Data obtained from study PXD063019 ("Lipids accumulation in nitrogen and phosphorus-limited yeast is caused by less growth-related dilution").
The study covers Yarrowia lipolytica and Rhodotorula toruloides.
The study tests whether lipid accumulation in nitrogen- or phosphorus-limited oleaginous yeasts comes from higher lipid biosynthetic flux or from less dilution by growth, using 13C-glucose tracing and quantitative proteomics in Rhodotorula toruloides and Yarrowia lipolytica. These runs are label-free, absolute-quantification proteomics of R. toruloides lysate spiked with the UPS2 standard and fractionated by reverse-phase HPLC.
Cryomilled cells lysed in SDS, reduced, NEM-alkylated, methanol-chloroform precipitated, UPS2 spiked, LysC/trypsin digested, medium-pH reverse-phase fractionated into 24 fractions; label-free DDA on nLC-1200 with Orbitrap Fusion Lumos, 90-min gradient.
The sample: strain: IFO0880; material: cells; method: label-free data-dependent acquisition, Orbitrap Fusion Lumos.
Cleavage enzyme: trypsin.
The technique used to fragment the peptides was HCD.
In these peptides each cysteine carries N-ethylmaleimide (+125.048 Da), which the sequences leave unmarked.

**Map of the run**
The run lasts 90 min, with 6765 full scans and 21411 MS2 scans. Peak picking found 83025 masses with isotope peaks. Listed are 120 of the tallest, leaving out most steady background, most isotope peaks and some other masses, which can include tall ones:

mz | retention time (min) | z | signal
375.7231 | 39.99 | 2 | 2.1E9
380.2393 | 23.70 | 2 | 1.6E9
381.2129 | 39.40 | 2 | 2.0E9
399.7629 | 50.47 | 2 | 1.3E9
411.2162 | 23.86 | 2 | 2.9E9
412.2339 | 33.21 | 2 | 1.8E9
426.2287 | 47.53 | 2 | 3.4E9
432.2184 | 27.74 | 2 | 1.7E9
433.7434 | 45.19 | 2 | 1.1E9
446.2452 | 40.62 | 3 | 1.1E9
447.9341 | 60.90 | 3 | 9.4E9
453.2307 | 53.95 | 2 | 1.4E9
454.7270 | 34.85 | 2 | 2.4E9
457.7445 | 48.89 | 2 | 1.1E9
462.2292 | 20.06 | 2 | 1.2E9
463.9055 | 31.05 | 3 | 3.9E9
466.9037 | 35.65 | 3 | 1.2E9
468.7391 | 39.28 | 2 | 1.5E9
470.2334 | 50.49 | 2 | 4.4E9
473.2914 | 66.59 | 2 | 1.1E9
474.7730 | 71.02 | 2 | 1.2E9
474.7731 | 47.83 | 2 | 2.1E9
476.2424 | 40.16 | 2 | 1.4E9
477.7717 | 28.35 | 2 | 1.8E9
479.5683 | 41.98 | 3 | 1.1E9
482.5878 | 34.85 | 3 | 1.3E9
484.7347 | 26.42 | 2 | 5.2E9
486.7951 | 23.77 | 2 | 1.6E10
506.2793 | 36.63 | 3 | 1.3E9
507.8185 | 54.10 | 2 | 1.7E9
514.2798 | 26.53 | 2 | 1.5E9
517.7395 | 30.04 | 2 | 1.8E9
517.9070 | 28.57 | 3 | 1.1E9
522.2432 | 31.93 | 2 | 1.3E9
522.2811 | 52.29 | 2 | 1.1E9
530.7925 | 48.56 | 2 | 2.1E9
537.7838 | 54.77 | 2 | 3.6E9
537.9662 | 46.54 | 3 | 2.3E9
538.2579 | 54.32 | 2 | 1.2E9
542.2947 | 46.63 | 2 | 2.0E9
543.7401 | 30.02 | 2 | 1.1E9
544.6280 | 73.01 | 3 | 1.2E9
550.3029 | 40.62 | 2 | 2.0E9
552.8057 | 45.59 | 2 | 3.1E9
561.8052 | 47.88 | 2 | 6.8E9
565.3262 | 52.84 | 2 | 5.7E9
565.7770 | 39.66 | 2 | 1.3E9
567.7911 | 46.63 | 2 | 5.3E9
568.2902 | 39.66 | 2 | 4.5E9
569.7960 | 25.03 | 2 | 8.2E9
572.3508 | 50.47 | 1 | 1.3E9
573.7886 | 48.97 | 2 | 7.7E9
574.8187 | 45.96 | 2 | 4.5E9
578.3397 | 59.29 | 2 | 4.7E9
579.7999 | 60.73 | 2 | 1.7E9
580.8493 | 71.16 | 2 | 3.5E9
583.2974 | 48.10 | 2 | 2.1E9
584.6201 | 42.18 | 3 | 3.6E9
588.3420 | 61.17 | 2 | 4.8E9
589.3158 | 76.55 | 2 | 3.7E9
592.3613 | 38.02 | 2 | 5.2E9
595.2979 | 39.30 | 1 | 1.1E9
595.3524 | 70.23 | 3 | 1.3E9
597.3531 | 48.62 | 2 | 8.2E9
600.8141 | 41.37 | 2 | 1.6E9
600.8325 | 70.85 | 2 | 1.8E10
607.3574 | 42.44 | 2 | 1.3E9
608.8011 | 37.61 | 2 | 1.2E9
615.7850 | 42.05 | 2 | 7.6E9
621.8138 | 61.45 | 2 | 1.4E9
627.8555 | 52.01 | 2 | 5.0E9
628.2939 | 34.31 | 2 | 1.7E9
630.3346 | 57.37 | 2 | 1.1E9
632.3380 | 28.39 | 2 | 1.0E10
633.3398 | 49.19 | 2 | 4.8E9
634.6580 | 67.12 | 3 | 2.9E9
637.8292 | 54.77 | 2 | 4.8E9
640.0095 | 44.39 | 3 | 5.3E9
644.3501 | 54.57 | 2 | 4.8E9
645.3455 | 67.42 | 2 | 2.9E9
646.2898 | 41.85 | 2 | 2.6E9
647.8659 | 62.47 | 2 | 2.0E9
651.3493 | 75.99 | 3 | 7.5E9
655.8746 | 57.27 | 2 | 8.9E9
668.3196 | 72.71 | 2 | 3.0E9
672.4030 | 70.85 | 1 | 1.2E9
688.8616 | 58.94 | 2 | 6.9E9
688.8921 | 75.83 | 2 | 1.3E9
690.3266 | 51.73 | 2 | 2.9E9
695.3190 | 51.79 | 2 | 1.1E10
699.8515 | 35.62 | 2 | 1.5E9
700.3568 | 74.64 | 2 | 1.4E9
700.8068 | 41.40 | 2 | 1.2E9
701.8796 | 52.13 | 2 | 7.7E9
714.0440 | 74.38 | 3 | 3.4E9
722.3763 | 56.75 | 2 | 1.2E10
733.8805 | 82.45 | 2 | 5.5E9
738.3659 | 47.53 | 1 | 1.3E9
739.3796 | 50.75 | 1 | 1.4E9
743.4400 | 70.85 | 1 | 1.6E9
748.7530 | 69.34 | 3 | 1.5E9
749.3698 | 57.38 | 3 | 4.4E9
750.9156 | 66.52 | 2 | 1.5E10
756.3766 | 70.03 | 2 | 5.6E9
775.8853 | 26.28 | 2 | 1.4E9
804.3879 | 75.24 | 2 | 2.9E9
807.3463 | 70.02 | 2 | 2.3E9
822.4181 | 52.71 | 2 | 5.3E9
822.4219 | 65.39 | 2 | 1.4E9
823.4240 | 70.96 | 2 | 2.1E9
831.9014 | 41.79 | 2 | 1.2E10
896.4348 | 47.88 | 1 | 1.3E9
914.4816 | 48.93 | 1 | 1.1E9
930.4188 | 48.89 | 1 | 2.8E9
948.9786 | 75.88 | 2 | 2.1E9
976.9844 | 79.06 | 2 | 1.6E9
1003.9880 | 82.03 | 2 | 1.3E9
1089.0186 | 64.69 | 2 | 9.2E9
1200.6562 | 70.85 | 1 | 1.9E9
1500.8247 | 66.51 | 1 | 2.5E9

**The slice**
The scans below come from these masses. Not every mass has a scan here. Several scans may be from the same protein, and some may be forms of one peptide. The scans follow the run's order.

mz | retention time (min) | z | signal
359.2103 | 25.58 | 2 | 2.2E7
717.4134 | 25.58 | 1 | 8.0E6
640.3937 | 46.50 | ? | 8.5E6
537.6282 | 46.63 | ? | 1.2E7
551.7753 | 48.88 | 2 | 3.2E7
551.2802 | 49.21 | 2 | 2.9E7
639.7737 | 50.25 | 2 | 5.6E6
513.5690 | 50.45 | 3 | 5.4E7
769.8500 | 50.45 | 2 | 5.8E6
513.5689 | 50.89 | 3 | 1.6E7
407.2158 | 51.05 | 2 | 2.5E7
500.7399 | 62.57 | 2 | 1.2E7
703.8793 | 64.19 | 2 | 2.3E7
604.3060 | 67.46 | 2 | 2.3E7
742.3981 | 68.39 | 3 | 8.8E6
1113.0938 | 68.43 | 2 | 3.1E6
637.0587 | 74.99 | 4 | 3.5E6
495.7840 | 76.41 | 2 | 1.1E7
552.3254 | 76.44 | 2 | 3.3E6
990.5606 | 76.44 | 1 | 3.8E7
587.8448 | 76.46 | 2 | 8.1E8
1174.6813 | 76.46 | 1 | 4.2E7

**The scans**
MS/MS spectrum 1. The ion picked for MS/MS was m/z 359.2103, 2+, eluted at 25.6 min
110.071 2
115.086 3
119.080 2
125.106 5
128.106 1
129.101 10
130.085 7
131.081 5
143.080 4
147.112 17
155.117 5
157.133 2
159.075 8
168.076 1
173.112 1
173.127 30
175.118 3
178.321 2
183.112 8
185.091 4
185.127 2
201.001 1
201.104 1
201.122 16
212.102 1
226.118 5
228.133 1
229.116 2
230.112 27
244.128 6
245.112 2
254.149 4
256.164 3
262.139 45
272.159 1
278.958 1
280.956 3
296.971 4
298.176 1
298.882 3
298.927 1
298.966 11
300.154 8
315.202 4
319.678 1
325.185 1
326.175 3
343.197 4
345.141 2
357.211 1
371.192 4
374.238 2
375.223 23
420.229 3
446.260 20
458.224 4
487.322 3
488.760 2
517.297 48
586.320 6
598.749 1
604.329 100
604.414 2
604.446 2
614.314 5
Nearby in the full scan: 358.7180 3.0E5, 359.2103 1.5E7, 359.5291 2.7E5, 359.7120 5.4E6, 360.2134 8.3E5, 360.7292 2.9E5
Peaks accounted for: {"y1 +K": 147.112, "y2 +D": 262.139, "y3 +L": 375.223, "y4 +A": 446.260, "y5 +A": 517.297, "y6 +S": 604.329, "b2 +LS": 201.122, "b3 +A": 272.159, "b4 +A": 343.197, "y1-H2O": 129.101, "y1-NH3": 130.085, "y2-H2O": 244.128, "y2-NH3": 245.112, "y3-H2O": 357.211, "y6-H2O": 586.320, "b2-H2O": 183.112, "b3-H2O": 254.149, "b4-H2O": 325.185, "a2": 173.127, "a4": 315.202, "int. AA-CO": 115.086, "int. SA-CO": 131.081, "int. AA": 143.080, "int. AL-CO": 157.133, "int. SA": 159.075, "int. AL": 185.127, "int. SAA-H2O": 212.102, "int. LD": 229.116, "int. SAA": 230.112, "int. AAL": 256.164, "int. ALD": 300.154, "int. AALD": 371.192}
Ranked matches:
1) LSAALDK (confidence 0.90)
Source protein: RHTO0S04e09208g1_1 (RHTO0S_04e09208g, A0A061ARI3)

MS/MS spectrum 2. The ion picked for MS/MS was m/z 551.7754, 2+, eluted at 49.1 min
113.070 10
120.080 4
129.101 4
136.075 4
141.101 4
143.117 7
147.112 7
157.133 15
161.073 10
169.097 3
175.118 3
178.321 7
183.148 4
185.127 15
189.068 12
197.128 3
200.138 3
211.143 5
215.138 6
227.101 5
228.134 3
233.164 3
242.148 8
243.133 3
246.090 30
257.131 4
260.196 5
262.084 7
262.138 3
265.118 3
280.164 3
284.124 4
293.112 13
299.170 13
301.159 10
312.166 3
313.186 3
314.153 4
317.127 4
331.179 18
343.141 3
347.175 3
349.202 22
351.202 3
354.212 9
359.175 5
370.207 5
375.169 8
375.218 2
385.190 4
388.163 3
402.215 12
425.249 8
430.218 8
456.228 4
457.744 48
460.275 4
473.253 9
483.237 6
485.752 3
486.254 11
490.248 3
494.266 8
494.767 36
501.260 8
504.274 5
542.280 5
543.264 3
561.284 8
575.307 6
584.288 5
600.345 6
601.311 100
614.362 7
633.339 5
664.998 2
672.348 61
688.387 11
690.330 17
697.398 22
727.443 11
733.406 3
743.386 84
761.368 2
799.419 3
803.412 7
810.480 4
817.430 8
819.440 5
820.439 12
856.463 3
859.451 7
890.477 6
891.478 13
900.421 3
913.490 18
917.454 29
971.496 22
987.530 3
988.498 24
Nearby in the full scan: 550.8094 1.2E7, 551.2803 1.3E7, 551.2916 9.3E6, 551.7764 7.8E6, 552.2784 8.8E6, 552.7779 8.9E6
Peaks accounted for: {"y1 +R": 175.118, "y5": 601.311, "y5++": 301.159, "y6 +A": 672.348, "y7 +A": 743.386, "y8 +L": 856.463, "y9 +G": 913.490, "b2 +GM": 189.068, "b3 +G": 246.090, "b4 +L": 359.175, "y4-H2O": 486.254, "y5-NH3": 584.288, "b6-H2O": 483.237, "a2": 161.073, "a4": 331.179, "precursor-H2O++": 542.280, "int. GLA": 242.148, "int. GLAA": 313.186}
Ranked matches:
1) GMGLAAPPTMR via the M+1 peak (confidence 0.90)
Source protein: Sm protein B (AAT19DRAFT_9599, A0A2T0A2P0)

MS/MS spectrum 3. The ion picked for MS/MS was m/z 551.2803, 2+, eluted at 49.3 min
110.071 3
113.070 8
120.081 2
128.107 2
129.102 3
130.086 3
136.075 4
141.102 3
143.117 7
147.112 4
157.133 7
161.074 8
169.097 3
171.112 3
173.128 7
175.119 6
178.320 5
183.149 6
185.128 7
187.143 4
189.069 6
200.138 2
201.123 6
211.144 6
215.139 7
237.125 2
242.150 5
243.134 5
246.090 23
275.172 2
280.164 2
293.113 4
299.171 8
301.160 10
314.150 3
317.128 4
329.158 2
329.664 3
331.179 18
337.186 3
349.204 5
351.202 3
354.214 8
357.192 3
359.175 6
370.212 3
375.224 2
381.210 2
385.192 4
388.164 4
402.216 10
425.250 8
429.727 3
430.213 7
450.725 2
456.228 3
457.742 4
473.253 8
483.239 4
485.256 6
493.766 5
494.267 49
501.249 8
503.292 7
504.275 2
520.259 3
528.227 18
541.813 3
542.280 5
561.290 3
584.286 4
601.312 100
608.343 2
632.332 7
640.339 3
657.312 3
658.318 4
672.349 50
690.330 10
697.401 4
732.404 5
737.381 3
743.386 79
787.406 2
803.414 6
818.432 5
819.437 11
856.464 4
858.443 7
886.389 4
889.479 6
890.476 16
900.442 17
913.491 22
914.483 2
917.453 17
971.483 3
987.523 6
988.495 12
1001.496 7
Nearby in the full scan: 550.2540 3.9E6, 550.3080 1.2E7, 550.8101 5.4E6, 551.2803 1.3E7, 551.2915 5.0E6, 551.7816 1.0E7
Peaks accounted for: {"y1 +R": 175.119, "y5": 601.312, "y5++": 301.160, "y6 +A": 672.349, "y7 +A": 743.386, "y8 +L": 856.464, "y9 +G": 913.491, "b2 +GM": 189.069, "b3 +G": 246.090, "b4 +L": 359.175, "b5 +A": 430.213, "b6 +A": 501.249, "y5-NH3": 584.286, "b6-H2O": 483.239, "a2": 161.074, "a4": 331.179, "a5": 402.216, "a6": 473.253, "precursor-H2O++": 542.280, "int. AP-CO": 141.102, "int. GL-CO": 143.117, "int. AP": 169.097, "int. GL": 171.112, "int. GLA": 242.150, "int. AAPP": 337.186}
Ranked matches:
1) GMGLAAPPTMR (confidence 0.99)
Source protein: Sm protein B (AAT19DRAFT_9599, A0A2T0A2P0)
Probably mixed in: IANLEADLDK, charge 2, m/z 551.29; its peaks: y1 147.112, b2 185.128, b3 299.171, y3 375.224, y5 561.290, y6 690.330, y7 803.414, y8 917.453, y9 988.495

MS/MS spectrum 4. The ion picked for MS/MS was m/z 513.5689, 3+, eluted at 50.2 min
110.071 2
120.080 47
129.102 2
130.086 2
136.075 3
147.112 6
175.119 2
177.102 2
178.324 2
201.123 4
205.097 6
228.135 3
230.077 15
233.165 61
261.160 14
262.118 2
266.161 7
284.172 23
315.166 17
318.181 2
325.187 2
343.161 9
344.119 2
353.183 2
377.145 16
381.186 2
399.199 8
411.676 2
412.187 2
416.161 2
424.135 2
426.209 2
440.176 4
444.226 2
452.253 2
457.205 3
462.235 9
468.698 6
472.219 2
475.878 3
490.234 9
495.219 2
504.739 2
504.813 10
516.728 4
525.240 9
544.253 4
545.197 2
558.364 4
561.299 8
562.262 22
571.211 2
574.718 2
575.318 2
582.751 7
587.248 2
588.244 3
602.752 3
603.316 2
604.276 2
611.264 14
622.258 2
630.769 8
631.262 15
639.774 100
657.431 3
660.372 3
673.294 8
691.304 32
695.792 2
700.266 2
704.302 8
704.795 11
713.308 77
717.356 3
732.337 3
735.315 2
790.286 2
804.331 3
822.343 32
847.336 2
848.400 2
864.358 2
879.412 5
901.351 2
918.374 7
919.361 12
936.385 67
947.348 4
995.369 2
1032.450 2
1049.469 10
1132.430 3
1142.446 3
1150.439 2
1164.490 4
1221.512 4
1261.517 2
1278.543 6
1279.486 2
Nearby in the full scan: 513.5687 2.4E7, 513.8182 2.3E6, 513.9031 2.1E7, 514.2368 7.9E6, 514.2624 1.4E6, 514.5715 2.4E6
Peaks accounted for: {"y1 +K": 147.112, "y2 +H": 284.172, "y3 +D": 399.199, "y4 +Y": 562.262, "y5 +E": 691.304, "y6 +M": 822.343, "y6++": 411.676, "y7 +N": 936.385, "y7++": 468.698, "y8 +I": 1049.469, "y8++": 525.240, "y9 +D": 1164.490, "y9++": 582.751, "y10 +G": 1221.512, "y10++": 611.264, "y11 +G": 1278.543, "y11++": 639.774, "y12++ +F": 713.308, "y12+++": 475.878, "b2 +IF": 261.160, "b3 +G": 318.181, "b5 +GD": 490.234, "b6 +I": 603.316, "b7 +N": 717.356, "b8 +M": 848.400, "y1-H2O": 129.102, "y1-NH3": 130.086, "y2-H2O": 266.161, "y3-H2O": 381.186, "y4-H2O": 544.253, "y5-H2O": 673.294, "y6-H2O": 804.331, "y7-H2O": 918.374, "y7-NH3": 919.361, "y8-NH3": 1032.450, "y8-NH3++": 516.728, "y10-NH3++": 602.752, "y11-NH3": 1261.517, "y11-H2O++": 630.769, "y11-NH3++": 631.262, "y12-H2O++": 704.302, "y12-NH3++": 704.795, "b5-H2O": 472.219, "a2": 233.165, "a5": 462.235, "a6": 575.318, "int. FG-CO": 177.102, "int. FG": 205.097, "int. IN": 228.135, "int. GGD": 230.077, "int. FGG": 262.118, "int. DIN": 343.161, "int. FGGD": 377.145, "int. EYDH": 545.197, "imm. H": 110.071, "imm. F": 120.080, "imm. Y": 136.075}
Ranked matches:
1) IFGGDINMEYDHK (confidence 0.99)
Source protein: BY PROTMAP: gi|472588457|gb|EMS25929.1| CRAL/TRIO domain-containing protein [Rhodosporidium toruloides NP11] gi|647396249|emb|CDR38273.1| RHTO0S03e07294g1_1 [Rhodosporidium toruloides] (FGENESH: predicted gene_1.565, A0A0K3C4X5)

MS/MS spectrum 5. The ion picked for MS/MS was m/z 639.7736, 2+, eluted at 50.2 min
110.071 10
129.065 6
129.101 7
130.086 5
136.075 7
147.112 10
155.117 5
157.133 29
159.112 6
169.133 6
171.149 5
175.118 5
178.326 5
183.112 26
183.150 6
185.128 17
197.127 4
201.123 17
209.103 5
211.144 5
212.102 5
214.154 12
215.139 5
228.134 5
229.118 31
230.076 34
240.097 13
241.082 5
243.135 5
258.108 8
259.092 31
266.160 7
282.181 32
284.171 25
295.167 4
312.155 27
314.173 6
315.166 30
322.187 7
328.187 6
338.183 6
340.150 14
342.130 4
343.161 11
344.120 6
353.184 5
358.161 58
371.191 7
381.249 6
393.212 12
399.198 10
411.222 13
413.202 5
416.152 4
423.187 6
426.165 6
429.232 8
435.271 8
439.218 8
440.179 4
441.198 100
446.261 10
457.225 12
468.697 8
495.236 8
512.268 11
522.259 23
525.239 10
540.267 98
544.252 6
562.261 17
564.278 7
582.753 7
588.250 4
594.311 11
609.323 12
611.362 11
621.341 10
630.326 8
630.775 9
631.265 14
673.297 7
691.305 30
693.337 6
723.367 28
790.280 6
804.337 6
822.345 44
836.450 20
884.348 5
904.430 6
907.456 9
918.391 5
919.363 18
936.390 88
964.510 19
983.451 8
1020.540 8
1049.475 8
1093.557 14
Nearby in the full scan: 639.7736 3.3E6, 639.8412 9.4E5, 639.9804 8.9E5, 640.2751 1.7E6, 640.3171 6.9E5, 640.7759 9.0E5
Against scan 4, the neutral mass is about 260.15 Da lighter. Shared peaks include that scan's y4, y5, y6, y7, y7++, y8, y8++ and y9++. Moved by the same mass: that scan's b5 to 230.076 (b3 here), b6 to 343.161 (b4 here), b8 to 588.250 (b6 here).
Peaks accounted for: {"y1 +K": 147.112, "y2 +H": 284.171, "y3 +D": 399.198, "y4 +Y": 562.261, "y5 +E": 691.305, "y6 +M": 822.345, "y7 +N": 936.390, "y7++": 468.697, "y8 +I": 1049.475, "y8++": 525.239, "y9++ +D": 582.753, "b3 +GGD": 230.076, "b4 +I": 343.161, "b6 +NM": 588.250, "y1-H2O": 129.101, "y1-NH3": 130.086, "y2-H2O": 266.160, "y4-H2O": 544.252, "y5-H2O": 673.297, "y6-H2O": 804.337, "y7-NH3": 919.363, "b5-NH3": 440.179, "a4": 315.166, "precursor-H2O++": 630.775, "precursor-NH3++": 631.265, "imm. H": 110.071, "imm. Y": 136.075}
Ranked matches:
1) GGDINMEYDHK (confidence 0.99)
Source protein: BY PROTMAP: gi|472588457|gb|EMS25929.1| CRAL/TRIO domain-containing protein [Rhodosporidium toruloides NP11] gi|647396249|emb|CDR38273.1| RHTO0S03e07294g1_1 [Rhodosporidium toruloides] (FGENESH: predicted gene_1.565, A0A0K3C4X5)

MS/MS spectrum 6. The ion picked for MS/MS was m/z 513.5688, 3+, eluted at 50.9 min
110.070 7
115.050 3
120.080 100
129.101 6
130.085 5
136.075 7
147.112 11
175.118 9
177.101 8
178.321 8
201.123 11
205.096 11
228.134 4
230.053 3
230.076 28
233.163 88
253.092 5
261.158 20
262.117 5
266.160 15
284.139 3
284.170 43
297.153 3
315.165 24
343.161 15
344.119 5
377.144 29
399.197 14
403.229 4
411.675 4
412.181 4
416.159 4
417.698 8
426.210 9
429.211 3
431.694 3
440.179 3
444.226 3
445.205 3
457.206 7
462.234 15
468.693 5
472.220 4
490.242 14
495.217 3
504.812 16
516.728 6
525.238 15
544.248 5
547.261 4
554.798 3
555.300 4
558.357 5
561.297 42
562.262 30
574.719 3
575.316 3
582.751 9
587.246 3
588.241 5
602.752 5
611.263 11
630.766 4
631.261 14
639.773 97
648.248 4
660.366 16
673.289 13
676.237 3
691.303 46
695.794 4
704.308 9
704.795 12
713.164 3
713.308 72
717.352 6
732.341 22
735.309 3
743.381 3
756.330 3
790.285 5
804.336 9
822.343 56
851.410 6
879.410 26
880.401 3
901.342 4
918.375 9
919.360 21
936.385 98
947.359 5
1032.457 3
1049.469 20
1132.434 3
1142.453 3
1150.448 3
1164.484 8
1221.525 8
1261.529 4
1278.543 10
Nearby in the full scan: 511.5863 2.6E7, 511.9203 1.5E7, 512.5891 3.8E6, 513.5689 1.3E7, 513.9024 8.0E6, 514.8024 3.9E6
The same precursor as scan 4. Recurring here: that scan's y8, y8++, y9++, y10, y10++, y11, y11++ and y12++.
Peaks accounted for: {"y1 +K": 147.112, "y2 +H": 284.170, "y3 +D": 399.197, "y4 +Y": 562.262, "y5 +E": 691.303, "y6 +M": 822.343, "y6++": 411.675, "y7 +N": 936.385, "y7++": 468.693, "y8 +I": 1049.469, "y8++": 525.238, "y9++ +D": 582.751, "y10 +G": 1221.525, "y10++": 611.263, "y11 +G": 1278.543, "y11++": 639.773, "y12++ +F": 713.308, "b2 +IF": 261.158, "b7": 717.352, "y1-H2O": 129.101, "y1-NH3": 130.085, "y2-H2O": 266.160, "y4-H2O": 544.248, "y5-H2O": 673.289, "y6-H2O": 804.336, "y7-H2O": 918.375, "y7-NH3": 919.360, "y8-NH3++": 516.728, "y10-NH3++": 602.752, "y11-H2O++": 630.766, "y11-NH3++": 631.261, "y12-H2O++": 704.308, "y12-NH3++": 704.795, "b5-H2O": 472.220, "a2": 233.163, "int. GG": 115.050, "int. FG-CO": 177.101, "int. FG": 205.096, "int. IN": 228.134, "int. GGD": 230.076, "int. DH": 253.092, "int. FGG": 262.117, "int. DIN": 343.161, "int. FGGD": 377.144, "imm. H": 110.070, "imm. F": 120.080, "imm. Y": 136.075}
Ranked matches:
1) IFGGDINMEYDHK (confidence 0.99)
Source protein: BY PROTMAP: gi|472588457|gb|EMS25929.1| CRAL/TRIO domain-containing protein [Rhodosporidium toruloides NP11] gi|647396249|emb|CDR38273.1| RHTO0S03e07294g1_1 [Rhodosporidium toruloides] (FGENESH: predicted gene_1.565, A0A0K3C4X5)

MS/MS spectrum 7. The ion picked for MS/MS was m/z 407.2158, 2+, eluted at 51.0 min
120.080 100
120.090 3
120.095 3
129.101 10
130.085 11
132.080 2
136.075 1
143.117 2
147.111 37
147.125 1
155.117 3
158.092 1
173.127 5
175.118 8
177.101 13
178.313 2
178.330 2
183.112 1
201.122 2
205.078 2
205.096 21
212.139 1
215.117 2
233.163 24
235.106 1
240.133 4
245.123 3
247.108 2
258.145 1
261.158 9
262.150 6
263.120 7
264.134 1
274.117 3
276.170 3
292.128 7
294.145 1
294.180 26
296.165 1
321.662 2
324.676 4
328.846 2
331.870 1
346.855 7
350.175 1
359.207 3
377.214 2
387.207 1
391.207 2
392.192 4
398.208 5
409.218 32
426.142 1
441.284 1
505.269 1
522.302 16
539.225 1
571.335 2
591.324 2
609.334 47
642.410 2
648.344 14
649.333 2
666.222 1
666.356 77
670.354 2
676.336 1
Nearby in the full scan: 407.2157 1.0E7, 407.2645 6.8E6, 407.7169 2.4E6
Peaks accounted for: {"y1 +R": 175.118, "y2 +S": 262.150, "y3 +F": 409.218, "y4 +L": 522.302, "y5 +S": 609.334, "y6 +G": 666.356, "b2 +FG": 205.096, "b3 +S": 292.128, "y1-NH3": 158.092, "y2-NH3": 245.123, "y3-H2O": 391.207, "y3-NH3": 392.192, "y4-NH3": 505.269, "y5-H2O": 591.324, "y5-H2O++": 296.165, "y6-H2O": 648.344, "y6-NH3": 649.333, "y6-H2O++": 324.676, "b3-H2O": 274.117, "b4-H2O": 387.207, "a2": 177.101, "a3": 264.134, "precursor-H2O++": 398.208, "int. SL-CO": 173.127, "int. SL-H2O": 183.112, "int. SL": 201.122, "int. LF-CO": 233.163, "int. FS": 235.106, "int. GSL-H2O": 240.133, "int. GSL": 258.145, "int. LF": 261.158, "imm. F": 120.080}
Ranked matches:
1) FGSLFSR (confidence 0.99)
Source protein: BY PROTMAP: gi|472588457|gb|EMS25929.1| CRAL/TRIO domain-containing protein [Rhodosporidium toruloides NP11] gi|647396249|emb|CDR38273.1| RHTO0S03e07294g1_1 [Rhodosporidium toruloides] (FGENESH: predicted gene_1.565, A0A0K3C4X5)

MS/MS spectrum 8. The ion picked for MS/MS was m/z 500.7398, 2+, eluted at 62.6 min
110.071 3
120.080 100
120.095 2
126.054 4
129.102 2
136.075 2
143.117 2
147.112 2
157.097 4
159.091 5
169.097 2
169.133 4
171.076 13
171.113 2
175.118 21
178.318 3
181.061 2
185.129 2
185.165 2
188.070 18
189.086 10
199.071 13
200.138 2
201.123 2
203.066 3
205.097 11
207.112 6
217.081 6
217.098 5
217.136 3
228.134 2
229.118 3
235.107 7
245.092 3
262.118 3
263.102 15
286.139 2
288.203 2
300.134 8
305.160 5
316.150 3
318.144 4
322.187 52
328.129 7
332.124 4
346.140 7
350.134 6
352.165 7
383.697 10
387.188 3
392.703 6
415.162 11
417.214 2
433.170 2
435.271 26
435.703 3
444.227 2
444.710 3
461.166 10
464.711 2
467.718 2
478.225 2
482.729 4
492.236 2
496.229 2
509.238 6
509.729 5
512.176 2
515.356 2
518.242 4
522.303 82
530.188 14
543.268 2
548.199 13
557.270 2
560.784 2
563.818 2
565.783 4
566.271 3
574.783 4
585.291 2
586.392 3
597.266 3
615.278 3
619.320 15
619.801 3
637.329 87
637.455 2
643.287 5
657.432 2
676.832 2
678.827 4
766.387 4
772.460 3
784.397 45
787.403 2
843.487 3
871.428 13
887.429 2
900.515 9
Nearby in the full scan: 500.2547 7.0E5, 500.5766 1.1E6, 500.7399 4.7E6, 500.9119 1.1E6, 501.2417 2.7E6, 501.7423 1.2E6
Peaks accounted for: {"y1 +R": 175.118, "y2 +F": 322.187, "y3 +I": 435.271, "y4 +S": 522.303, "y5 +D": 637.329, "y6 +F": 784.397, "y6++": 392.703, "y7 +S": 871.428, "b2 +ES": 217.081, "y2-NH3": 305.160, "y5-H2O": 619.320, "y6-H2O": 766.387, "y6-H2O++": 383.697, "b2-H2O": 199.071, "b3-H2O": 346.140, "b4-H2O": 461.166, "b5-H2O": 548.199, "a2": 189.086, "int. SI": 201.123, "int. DS": 203.066, "int. SF-CO": 207.112, "int. SF-H2O": 217.098, "int. SF": 235.107, "int. FD": 263.102, "int. DSI": 316.150, "int. SFD-H2O": 332.124, "int. SFD": 350.134, "imm. F": 120.080}
Ranked matches:
1) ESFDSIFR (confidence 0.99)
Source protein: Phytoene desaturase (RHTO0S_01e14950g, A0A061ALC1)

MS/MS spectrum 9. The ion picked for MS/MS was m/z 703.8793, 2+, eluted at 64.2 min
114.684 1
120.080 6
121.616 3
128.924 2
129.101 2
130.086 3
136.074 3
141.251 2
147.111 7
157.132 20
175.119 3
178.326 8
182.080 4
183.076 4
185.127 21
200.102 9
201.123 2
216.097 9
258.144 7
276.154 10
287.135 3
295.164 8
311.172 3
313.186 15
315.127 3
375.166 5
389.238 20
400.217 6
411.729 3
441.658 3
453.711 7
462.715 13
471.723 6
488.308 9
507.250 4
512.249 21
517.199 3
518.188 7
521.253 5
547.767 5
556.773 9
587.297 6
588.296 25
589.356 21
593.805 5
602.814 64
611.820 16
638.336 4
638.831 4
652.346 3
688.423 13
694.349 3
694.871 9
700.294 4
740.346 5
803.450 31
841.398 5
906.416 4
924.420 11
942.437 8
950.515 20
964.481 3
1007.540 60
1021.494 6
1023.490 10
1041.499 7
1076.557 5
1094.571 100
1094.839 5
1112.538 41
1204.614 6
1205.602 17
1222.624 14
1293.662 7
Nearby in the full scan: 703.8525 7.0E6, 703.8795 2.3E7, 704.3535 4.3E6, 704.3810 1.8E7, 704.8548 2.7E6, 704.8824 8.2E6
Peaks accounted for: {"y1 +K": 147.111, "y2 +E": 276.154, "y3 +L": 389.238, "y4 +V": 488.308, "y5 +T": 589.356, "y6 +V": 688.423, "y7 +D": 803.450, "y8 +F": 950.515, "y9 +G": 1007.540, "y10 +S": 1094.571, "y11 +Q": 1222.624, "y11++": 611.820, "y12 +A": 1293.662, "b2 +LA": 185.127, "b3 +Q": 313.186, "b4 +S": 400.217, "y1-H2O": 129.101, "y1-NH3": 130.086, "y2-H2O": 258.144, "y10-H2O": 1076.557, "y11-H2O": 1204.614, "y11-NH3": 1205.602, "y11-H2O++": 602.814, "y12-H2O++": 638.336, "y12-NH3++": 638.831, "a2": 157.132, "precursor-H2O++": 694.871, "int. AQ": 200.102, "int. VT": 201.123, "int. QS": 216.097, "int. AQS": 287.135, "imm. F": 120.080}
Ranked matches:
1) LAQSGFDVTVLEK (confidence 0.99)
Source protein: Phytoene desaturase (RHTO0S_01e14950g, A0A061ALC1)

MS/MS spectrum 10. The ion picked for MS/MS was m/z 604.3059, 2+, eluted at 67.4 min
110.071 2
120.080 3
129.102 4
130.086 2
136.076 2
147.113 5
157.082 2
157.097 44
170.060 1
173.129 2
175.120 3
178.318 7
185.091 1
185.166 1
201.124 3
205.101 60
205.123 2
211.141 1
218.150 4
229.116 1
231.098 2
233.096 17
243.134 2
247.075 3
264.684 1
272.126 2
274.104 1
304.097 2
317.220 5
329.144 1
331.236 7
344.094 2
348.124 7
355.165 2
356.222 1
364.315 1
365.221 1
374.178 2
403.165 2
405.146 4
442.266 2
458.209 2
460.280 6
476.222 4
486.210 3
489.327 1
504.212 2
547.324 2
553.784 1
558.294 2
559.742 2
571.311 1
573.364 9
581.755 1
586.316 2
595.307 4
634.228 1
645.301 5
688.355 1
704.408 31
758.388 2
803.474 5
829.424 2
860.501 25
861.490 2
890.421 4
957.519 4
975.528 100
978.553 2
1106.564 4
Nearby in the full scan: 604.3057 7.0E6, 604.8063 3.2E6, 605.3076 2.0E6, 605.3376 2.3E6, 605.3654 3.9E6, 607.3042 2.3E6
Peaks accounted for: {"y1 +K": 147.113, "y2 +A": 218.150, "y3 +L": 331.236, "y4 +E": 460.280, "y5 +L": 573.364, "y6 +M": 704.408, "y7 +V": 803.474, "y8 +G": 860.501, "y9 +D": 975.528, "y10 +M": 1106.564, "y10++": 553.784, "b2 +TM": 233.096, "b3 +D": 348.124, "b4 +G": 405.146, "b5 +V": 504.212, "y1-H2O": 129.102, "y1-NH3": 130.086, "y2-NH3": 201.124, "y4-H2O": 442.266, "y9-H2O": 957.519, "b5-H2O": 486.210, "a2": 205.101, "a5": 476.222, "precursor-H2O++": 595.307, "int. GV": 157.097, "int. LE": 243.134, "int. MD": 247.075, "int. DGV": 272.126, "int. MDG": 304.097, "int. LEL": 356.222, "int. MLE": 374.178, "int. MDGV": 403.165}
Ranked matches:
1) TMDGVMLELAK (confidence 0.50)
2) TMDGVMIELAK (confidence 0.50)
The sequence fits with Ile and with Leu.
Source protein: RHTO0S04e09208g1_1 (RHTO0S_04e09208g, A0A061ARI3)

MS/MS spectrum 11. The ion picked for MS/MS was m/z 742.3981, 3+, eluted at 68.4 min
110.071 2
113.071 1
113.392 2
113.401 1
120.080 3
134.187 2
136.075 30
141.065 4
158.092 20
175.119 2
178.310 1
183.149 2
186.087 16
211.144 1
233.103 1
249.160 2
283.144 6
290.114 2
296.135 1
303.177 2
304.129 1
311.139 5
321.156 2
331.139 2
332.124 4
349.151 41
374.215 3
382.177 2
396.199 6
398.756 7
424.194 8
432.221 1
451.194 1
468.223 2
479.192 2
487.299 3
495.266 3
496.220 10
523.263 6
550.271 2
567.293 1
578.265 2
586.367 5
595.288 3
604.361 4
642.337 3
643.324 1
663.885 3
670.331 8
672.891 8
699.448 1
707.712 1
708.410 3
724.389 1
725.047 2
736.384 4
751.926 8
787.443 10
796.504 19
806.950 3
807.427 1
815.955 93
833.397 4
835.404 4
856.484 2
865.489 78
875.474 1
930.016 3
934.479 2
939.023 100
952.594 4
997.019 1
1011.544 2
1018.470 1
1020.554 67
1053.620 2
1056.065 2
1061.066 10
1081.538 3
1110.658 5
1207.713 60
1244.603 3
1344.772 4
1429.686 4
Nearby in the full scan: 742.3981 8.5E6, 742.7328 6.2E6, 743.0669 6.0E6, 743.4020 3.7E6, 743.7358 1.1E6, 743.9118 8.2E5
Peaks accounted for: {"y1 +R": 175.119, "y3 +GA": 303.177, "y4 +A": 374.215, "y5 +L": 487.299, "y6 +V": 586.367, "y7 +I": 699.448, "y8 +P": 796.504, "y8++": 398.756, "y10 +GV": 952.594, "y12 +GT": 1110.658, "y13 +P": 1207.713, "y13++": 604.361, "y14 +H": 1344.772, "y14++": 672.891, "y15++ +A": 708.410, "y16++ +S": 751.926, "y17++ +A": 787.443, "y18++ +G": 815.955, "y19++ +V": 865.489, "y20++ +F": 939.023, "y21++ +Y": 1020.554, "y22++ +A": 1056.065, "b2 +NA": 186.087, "b3 +Y": 349.151, "b4 +F": 496.220, "b5 +V": 595.288, "b10": 1018.470, "b15": 1429.686, "y14-H2O++": 663.885, "y18-H2O++": 806.950, "y19-H2O++": 856.484, "y20-H2O++": 930.016, "y21-H2O++": 1011.544, "b3-H2O": 331.139, "b3-NH3": 332.124, "b4-NH3": 479.192, "b5-NH3": 578.265, "a2": 158.092, "a3": 321.156, "a4": 468.223, "a5": 567.293, "int. PI-CO": 183.149, "int. PI": 211.144, "int. YF-CO": 283.144, "int. SAH": 296.135, "int. YF": 311.139, "int. AYF": 382.177, "imm. H": 110.071, "imm. F": 120.080, "imm. Y": 136.075}
Ranked matches:
1) NAYFVGASAHPGTGVPIVLAGAR (confidence 0.99)
Source protein: Phytoene desaturase (RHTO0S_01e14950g, A0A061ALC1)

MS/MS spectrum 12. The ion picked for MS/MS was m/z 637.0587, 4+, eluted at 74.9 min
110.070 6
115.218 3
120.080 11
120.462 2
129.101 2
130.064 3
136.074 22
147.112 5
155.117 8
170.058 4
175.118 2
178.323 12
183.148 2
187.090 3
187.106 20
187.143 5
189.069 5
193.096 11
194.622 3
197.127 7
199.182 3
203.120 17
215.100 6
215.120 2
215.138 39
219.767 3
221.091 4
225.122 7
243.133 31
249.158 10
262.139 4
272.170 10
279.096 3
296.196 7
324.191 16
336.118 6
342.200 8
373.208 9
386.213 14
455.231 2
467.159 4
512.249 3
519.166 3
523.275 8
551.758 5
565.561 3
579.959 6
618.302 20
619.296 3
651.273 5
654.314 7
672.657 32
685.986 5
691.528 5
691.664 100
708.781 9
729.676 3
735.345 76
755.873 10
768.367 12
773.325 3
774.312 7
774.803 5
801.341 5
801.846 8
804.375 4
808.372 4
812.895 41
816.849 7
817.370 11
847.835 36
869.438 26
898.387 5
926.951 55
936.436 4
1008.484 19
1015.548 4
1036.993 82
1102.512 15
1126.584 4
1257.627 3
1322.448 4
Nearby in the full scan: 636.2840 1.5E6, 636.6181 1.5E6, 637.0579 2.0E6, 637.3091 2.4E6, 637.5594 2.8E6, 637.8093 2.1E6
Peaks accounted for: {"y1 +R": 175.118, "y3 +PN": 386.213, "y4 +H": 523.275, "y4++": 262.139, "y5 +M": 654.314, "y6 +Y": 817.370, "y9 +PVL": 1126.584, "y11++ +CR": 755.873, "y12++ +N": 812.895, "y13++ +I": 869.438, "y13+++": 579.959, "y14++ +D": 926.951, "y14+++": 618.302, "y15++ +Y": 1008.484, "y15+++": 672.657, "y16++ +G": 1036.993, "y16+++": 691.664, "y17++ +M": 1102.512, "y17+++": 735.345, "y17++++": 551.758, "y18+++ +V": 768.367, "b2 +EL": 243.133, "b3 +V": 342.200, "y12-NH3++": 804.375, "b2-H2O": 225.122, "b3-H2O": 324.191, "b4-H2O": 455.231, "b5-H2O": 512.249, "a2": 215.138, "int. MG": 189.069, "int. GY-CO": 193.096, "int. PV": 197.127, "int. GY": 221.091, "int. YD": 279.096, "int. GYD": 336.118, "int. MGYD": 467.159, "imm. H": 110.070, "imm. Y": 136.074}
Ranked matches:
1) ELVMGYDINCRPVLYMHPNR (confidence 0.99)
Source protein: BY PROTMAP: gi|472588457|gb|EMS25929.1| CRAL/TRIO domain-containing protein [Rhodosporidium toruloides NP11] gi|647396249|emb|CDR38273.1| RHTO0S03e07294g1_1 [Rhodosporidium toruloides] (FGENESH: predicted gene_1.565, A0A0K3C4X5)

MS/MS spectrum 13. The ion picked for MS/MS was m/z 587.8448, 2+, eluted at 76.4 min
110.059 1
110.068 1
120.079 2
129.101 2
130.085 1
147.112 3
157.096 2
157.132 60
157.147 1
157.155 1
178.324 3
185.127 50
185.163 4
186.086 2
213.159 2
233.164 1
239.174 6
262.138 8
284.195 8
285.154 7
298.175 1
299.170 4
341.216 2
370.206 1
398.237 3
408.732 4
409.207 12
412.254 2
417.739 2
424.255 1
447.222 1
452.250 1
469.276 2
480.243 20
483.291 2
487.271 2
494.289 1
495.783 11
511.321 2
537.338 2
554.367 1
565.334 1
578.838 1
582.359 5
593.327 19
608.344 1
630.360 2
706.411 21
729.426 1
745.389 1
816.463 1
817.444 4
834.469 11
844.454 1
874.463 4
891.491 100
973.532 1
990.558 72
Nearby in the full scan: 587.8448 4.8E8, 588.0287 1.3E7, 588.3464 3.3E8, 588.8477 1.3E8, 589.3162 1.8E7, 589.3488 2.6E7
Peaks accounted for: {"y1 +K": 147.112, "y2 +D": 262.138, "y3 +F": 409.207, "y4 +A": 480.243, "y5 +L": 593.327, "y6 +L": 706.411, "y7 +Q": 834.469, "y7++": 417.739, "y8 +G": 891.491, "y9 +V": 990.558, "y9++": 495.783, "b2 +AL": 185.127, "b3 +V": 284.195, "b4 +G": 341.216, "b5 +Q": 469.276, "b6 +L": 582.359, "y1-H2O": 129.101, "y1-NH3": 130.085, "y7-H2O": 816.463, "y7-NH3": 817.444, "y7-H2O++": 408.732, "y8-NH3": 874.463, "y9-NH3": 973.532, "y9-NH3++": 487.271, "b5-NH3": 452.250, "b6-NH3": 565.334, "a2": 157.132, "a6": 554.367, "precursor-H2O++": 578.838, "int. VG": 157.096, "int. LV-CO": 185.163, "int. GQ": 186.086, "int. LV": 213.159, "int. VGQ": 285.154, "int. GQL": 299.170, "int. LVGQ": 398.237, "int. GQLL": 412.254, "int. LAFD": 447.222, "imm. F": 120.079}
Ranked matches:
1) ALVGQLLAFDK (confidence 0.99)
Source protein: Sm protein B (AAT19DRAFT_9599, A0A2T0A2P0)

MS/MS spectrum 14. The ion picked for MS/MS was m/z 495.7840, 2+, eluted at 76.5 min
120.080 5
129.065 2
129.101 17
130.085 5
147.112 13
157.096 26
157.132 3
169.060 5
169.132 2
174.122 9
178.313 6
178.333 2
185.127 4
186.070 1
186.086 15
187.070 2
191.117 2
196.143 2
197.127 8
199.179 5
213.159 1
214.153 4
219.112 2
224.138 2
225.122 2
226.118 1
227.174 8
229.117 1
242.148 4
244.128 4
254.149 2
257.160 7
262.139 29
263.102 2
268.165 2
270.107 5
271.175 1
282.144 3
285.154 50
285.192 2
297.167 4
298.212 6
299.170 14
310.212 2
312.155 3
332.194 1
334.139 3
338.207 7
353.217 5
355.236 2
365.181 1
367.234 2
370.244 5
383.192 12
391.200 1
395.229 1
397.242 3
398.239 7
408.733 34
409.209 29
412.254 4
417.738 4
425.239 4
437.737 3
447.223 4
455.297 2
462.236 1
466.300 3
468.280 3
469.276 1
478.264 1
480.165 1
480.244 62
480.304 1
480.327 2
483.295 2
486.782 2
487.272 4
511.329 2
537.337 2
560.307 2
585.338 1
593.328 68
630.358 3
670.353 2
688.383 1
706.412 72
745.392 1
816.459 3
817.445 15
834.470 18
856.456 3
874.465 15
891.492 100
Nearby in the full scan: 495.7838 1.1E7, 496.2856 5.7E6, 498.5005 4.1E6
Relative to scan 13, the neutral mass is about 184.12 Da lighter. Shared peaks include that scan's y2, y3, y4, y5, y6, y7, y7++ and y8. Moved by the same mass: scan 13's b4 to 157.096 (b2 here), b5 to 285.154 (b3 here), b6 to 398.239 (b4 here).
Peaks accounted for: {"y1 +K": 147.112, "y2 +D": 262.139, "y3 +F": 409.209, "y4 +A": 480.244, "y5 +L": 593.328, "y5++": 297.167, "y6 +L": 706.412, "y7 +Q": 834.470, "y7++": 417.738, "y8 +G": 891.492, "b2 +VG": 157.096, "b3 +Q": 285.154, "b4 +L": 398.239, "b5 +L": 511.329, "y1-NH3": 130.085, "y2-H2O": 244.128, "y3-H2O": 391.200, "y4-H2O": 462.236, "y7-H2O": 816.459, "y7-NH3": 817.445, "y7-H2O++": 408.733, "y8-NH3": 874.465, "y8-NH3++": 437.737, "a2": 129.101, "a3": 257.160, "a4": 370.244, "precursor-H2O++": 486.782, "precursor-NH3++": 487.272, "int. LA-CO": 157.132, "int. LA": 185.127, "int. GQ": 186.086, "int. AF-CO": 191.117, "int. LL-CO": 199.179, "int. QL-CO": 214.153, "int. AF": 219.112, "int. LL": 227.174, "int. QL": 242.148, "int. FD": 263.102, "int. LLA": 298.212, "int. GQL": 299.170, "int. LAF": 332.194, "int. AFD": 334.139, "int. GQLL": 412.254, "int. LAFD": 447.223, "imm. F": 120.080}
Ranked matches:
1) VGQLLAFDK (confidence 0.99)
Source protein: Sm protein B (AAT19DRAFT_9599, A0A2T0A2P0)

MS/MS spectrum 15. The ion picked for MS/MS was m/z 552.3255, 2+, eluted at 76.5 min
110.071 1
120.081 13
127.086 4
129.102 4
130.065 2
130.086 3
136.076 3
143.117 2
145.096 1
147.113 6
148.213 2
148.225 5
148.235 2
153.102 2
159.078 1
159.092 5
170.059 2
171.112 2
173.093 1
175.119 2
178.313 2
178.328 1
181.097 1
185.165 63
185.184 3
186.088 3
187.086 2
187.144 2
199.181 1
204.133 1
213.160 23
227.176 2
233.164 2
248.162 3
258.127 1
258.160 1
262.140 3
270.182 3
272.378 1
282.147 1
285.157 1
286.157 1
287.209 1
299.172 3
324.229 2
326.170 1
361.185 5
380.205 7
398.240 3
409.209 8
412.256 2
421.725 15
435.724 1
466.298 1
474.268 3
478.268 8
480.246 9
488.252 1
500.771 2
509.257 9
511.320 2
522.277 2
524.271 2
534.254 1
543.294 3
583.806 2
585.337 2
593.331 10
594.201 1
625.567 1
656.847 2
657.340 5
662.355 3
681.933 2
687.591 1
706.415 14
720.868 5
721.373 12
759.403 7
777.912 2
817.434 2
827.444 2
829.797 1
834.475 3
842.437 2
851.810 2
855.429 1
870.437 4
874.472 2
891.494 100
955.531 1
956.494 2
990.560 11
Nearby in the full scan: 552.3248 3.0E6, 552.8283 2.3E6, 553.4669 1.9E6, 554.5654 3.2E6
Against scan 13, this peptide measures about 71.04 Da lighter. The two peak together, so the shorter may have broken off the longer in the ion source. The peaks in common include that scan's y2, y3, y4, y5, y6, y7, y8 and y9. Shifted by that mass: scan 13's b3 to 213.160 (b2 here), b4 to 270.182 (b3 here), b5 to 398.240 (b4 here), b6 to 511.320 (b5 here).
Peaks accounted for: {"y1 +K": 147.113, "y2 +D": 262.140, "y3 +F": 409.209, "y4 +A": 480.246, "y5 +L": 593.331, "y6 +L": 706.415, "y7 +Q": 834.475, "y8 +G": 891.494, "y9 +V": 990.560, "b2 +LV": 213.160, "b3 +G": 270.182, "b4 +Q": 398.240, "b5 +L": 511.320, "y1-H2O": 129.102, "y1-NH3": 130.086, "y8-NH3": 874.472, "a2": 185.165, "int. GQ": 186.088, "int. LL-CO": 199.181, "int. LL": 227.176, "int. VGQ": 285.157, "int. GQL": 299.172, "int. GQLL": 412.256, "imm. F": 120.081}
Ranked matches:
1) LVGQLLAFDK (confidence 0.99)
Source protein: Sm protein B (AAT19DRAFT_9599, A0A2T0A2P0)

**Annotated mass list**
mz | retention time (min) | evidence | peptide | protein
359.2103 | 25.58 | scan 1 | LSAALDK | RHTO0S04e09208g1_1 (A0A061ARI3)
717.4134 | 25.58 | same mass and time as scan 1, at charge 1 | LSAALDK | RHTO0S04e09208g1_1 (A0A061ARI3)
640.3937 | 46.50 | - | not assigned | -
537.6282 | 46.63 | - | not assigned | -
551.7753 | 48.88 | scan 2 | GMGLAAPPTMR via the M+1 peak | Sm protein B (A0A2T0A2P0)
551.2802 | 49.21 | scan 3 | GMGLAAPPTMR | Sm protein B (A0A2T0A2P0)
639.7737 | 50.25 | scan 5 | GGDINMEYDHK | BY PROTMAP: gi|472588457|gb|EMS25929.1| CRAL/TRIO domain-containing protein [Rhodosporidium toruloides NP11] gi|647396249|emb|CDR38273.1| RHTO0S03e07294g1_1 [Rhodosporidium toruloides] (A0A0K3C4X5)
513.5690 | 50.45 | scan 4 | IFGGDINMEYDHK | BY PROTMAP: gi|472588457|gb|EMS25929.1| CRAL/TRIO domain-containing protein [Rhodosporidium toruloides NP11] gi|647396249|emb|CDR38273.1| RHTO0S03e07294g1_1 [Rhodosporidium toruloides] (A0A0K3C4X5)
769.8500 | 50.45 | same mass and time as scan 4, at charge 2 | IFGGDINMEYDHK | BY PROTMAP: gi|472588457|gb|EMS25929.1| CRAL/TRIO domain-containing protein [Rhodosporidium toruloides NP11] gi|647396249|emb|CDR38273.1| RHTO0S03e07294g1_1 [Rhodosporidium toruloides] (A0A0K3C4X5)
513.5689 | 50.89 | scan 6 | IFGGDINMEYDHK | BY PROTMAP: gi|472588457|gb|EMS25929.1| CRAL/TRIO domain-containing protein [Rhodosporidium toruloides NP11] gi|647396249|emb|CDR38273.1| RHTO0S03e07294g1_1 [Rhodosporidium toruloides] (A0A0K3C4X5)
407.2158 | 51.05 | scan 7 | FGSLFSR | BY PROTMAP: gi|472588457|gb|EMS25929.1| CRAL/TRIO domain-containing protein [Rhodosporidium toruloides NP11] gi|647396249|emb|CDR38273.1| RHTO0S03e07294g1_1 [Rhodosporidium toruloides] (A0A0K3C4X5)
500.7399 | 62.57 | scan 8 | ESFDSIFR | Phytoene desaturase (A0A061ALC1)
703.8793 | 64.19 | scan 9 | LAQSGFDVTVLEK | Phytoene desaturase (A0A061ALC1)
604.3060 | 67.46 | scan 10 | TMDGVMLELAK (I or L uncertain) | RHTO0S04e09208g1_1 (A0A061ARI3)
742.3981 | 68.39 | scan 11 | NAYFVGASAHPGTGVPIVLAGAR | Phytoene desaturase (A0A061ALC1)
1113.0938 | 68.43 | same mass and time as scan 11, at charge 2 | NAYFVGASAHPGTGVPIVLAGAR | Phytoene desaturase (A0A061ALC1)
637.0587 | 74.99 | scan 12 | ELVMGYDINCRPVLYMHPNR | BY PROTMAP: gi|472588457|gb|EMS25929.1| CRAL/TRIO domain-containing protein [Rhodosporidium toruloides NP11] gi|647396249|emb|CDR38273.1| RHTO0S03e07294g1_1 [Rhodosporidium toruloides] (A0A0K3C4X5)
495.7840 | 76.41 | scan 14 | VGQLLAFDK | Sm protein B (A0A2T0A2P0)
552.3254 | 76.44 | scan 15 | LVGQLLAFDK | Sm protein B (A0A2T0A2P0)
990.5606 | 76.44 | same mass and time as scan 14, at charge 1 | VGQLLAFDK | Sm protein B (A0A2T0A2P0)
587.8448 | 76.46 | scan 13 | ALVGQLLAFDK | Sm protein B (A0A2T0A2P0)
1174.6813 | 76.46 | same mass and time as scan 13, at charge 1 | ALVGQLLAFDK | Sm protein B (A0A2T0A2P0)

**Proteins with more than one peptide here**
- Scans 1 and 10: 2 peptides of RHTO0S04e09208g1_1 (RHTO0S_04e09208g, A0A061ARI3). These scans cover residues 23-29 and 45-55 of its 262 residues.
- Scans 2, 3, 13, 14 and 15: 4 peptides of Sm protein B (AAT19DRAFT_9599, A0A2T0A2P0). These scans cover residues 49-59 and 140-150 of its 188 residues.
- Scans 4, 5, 6, 7 and 12: 4 peptides of BY PROTMAP: gi|472588457|gb|EMS25929.1| CRAL/TRIO domain-containing protein [Rhodosporidium toruloides NP11] gi|647396249|emb|CDR38273.1| RHTO0S03e07294g1_1 [Rhodosporidium toruloides] (FGENESH: predicted gene_1.565, A0A0K3C4X5). These scans cover residues 82-88, 163-182 and 305-317 of its 463 residues.
- Scans 8, 9 and 11: 3 peptides of Phytoene desaturase (RHTO0S_01e14950g, A0A061ALC1). These scans cover residues 30-42, 346-353 and 476-498 of its 555 residues.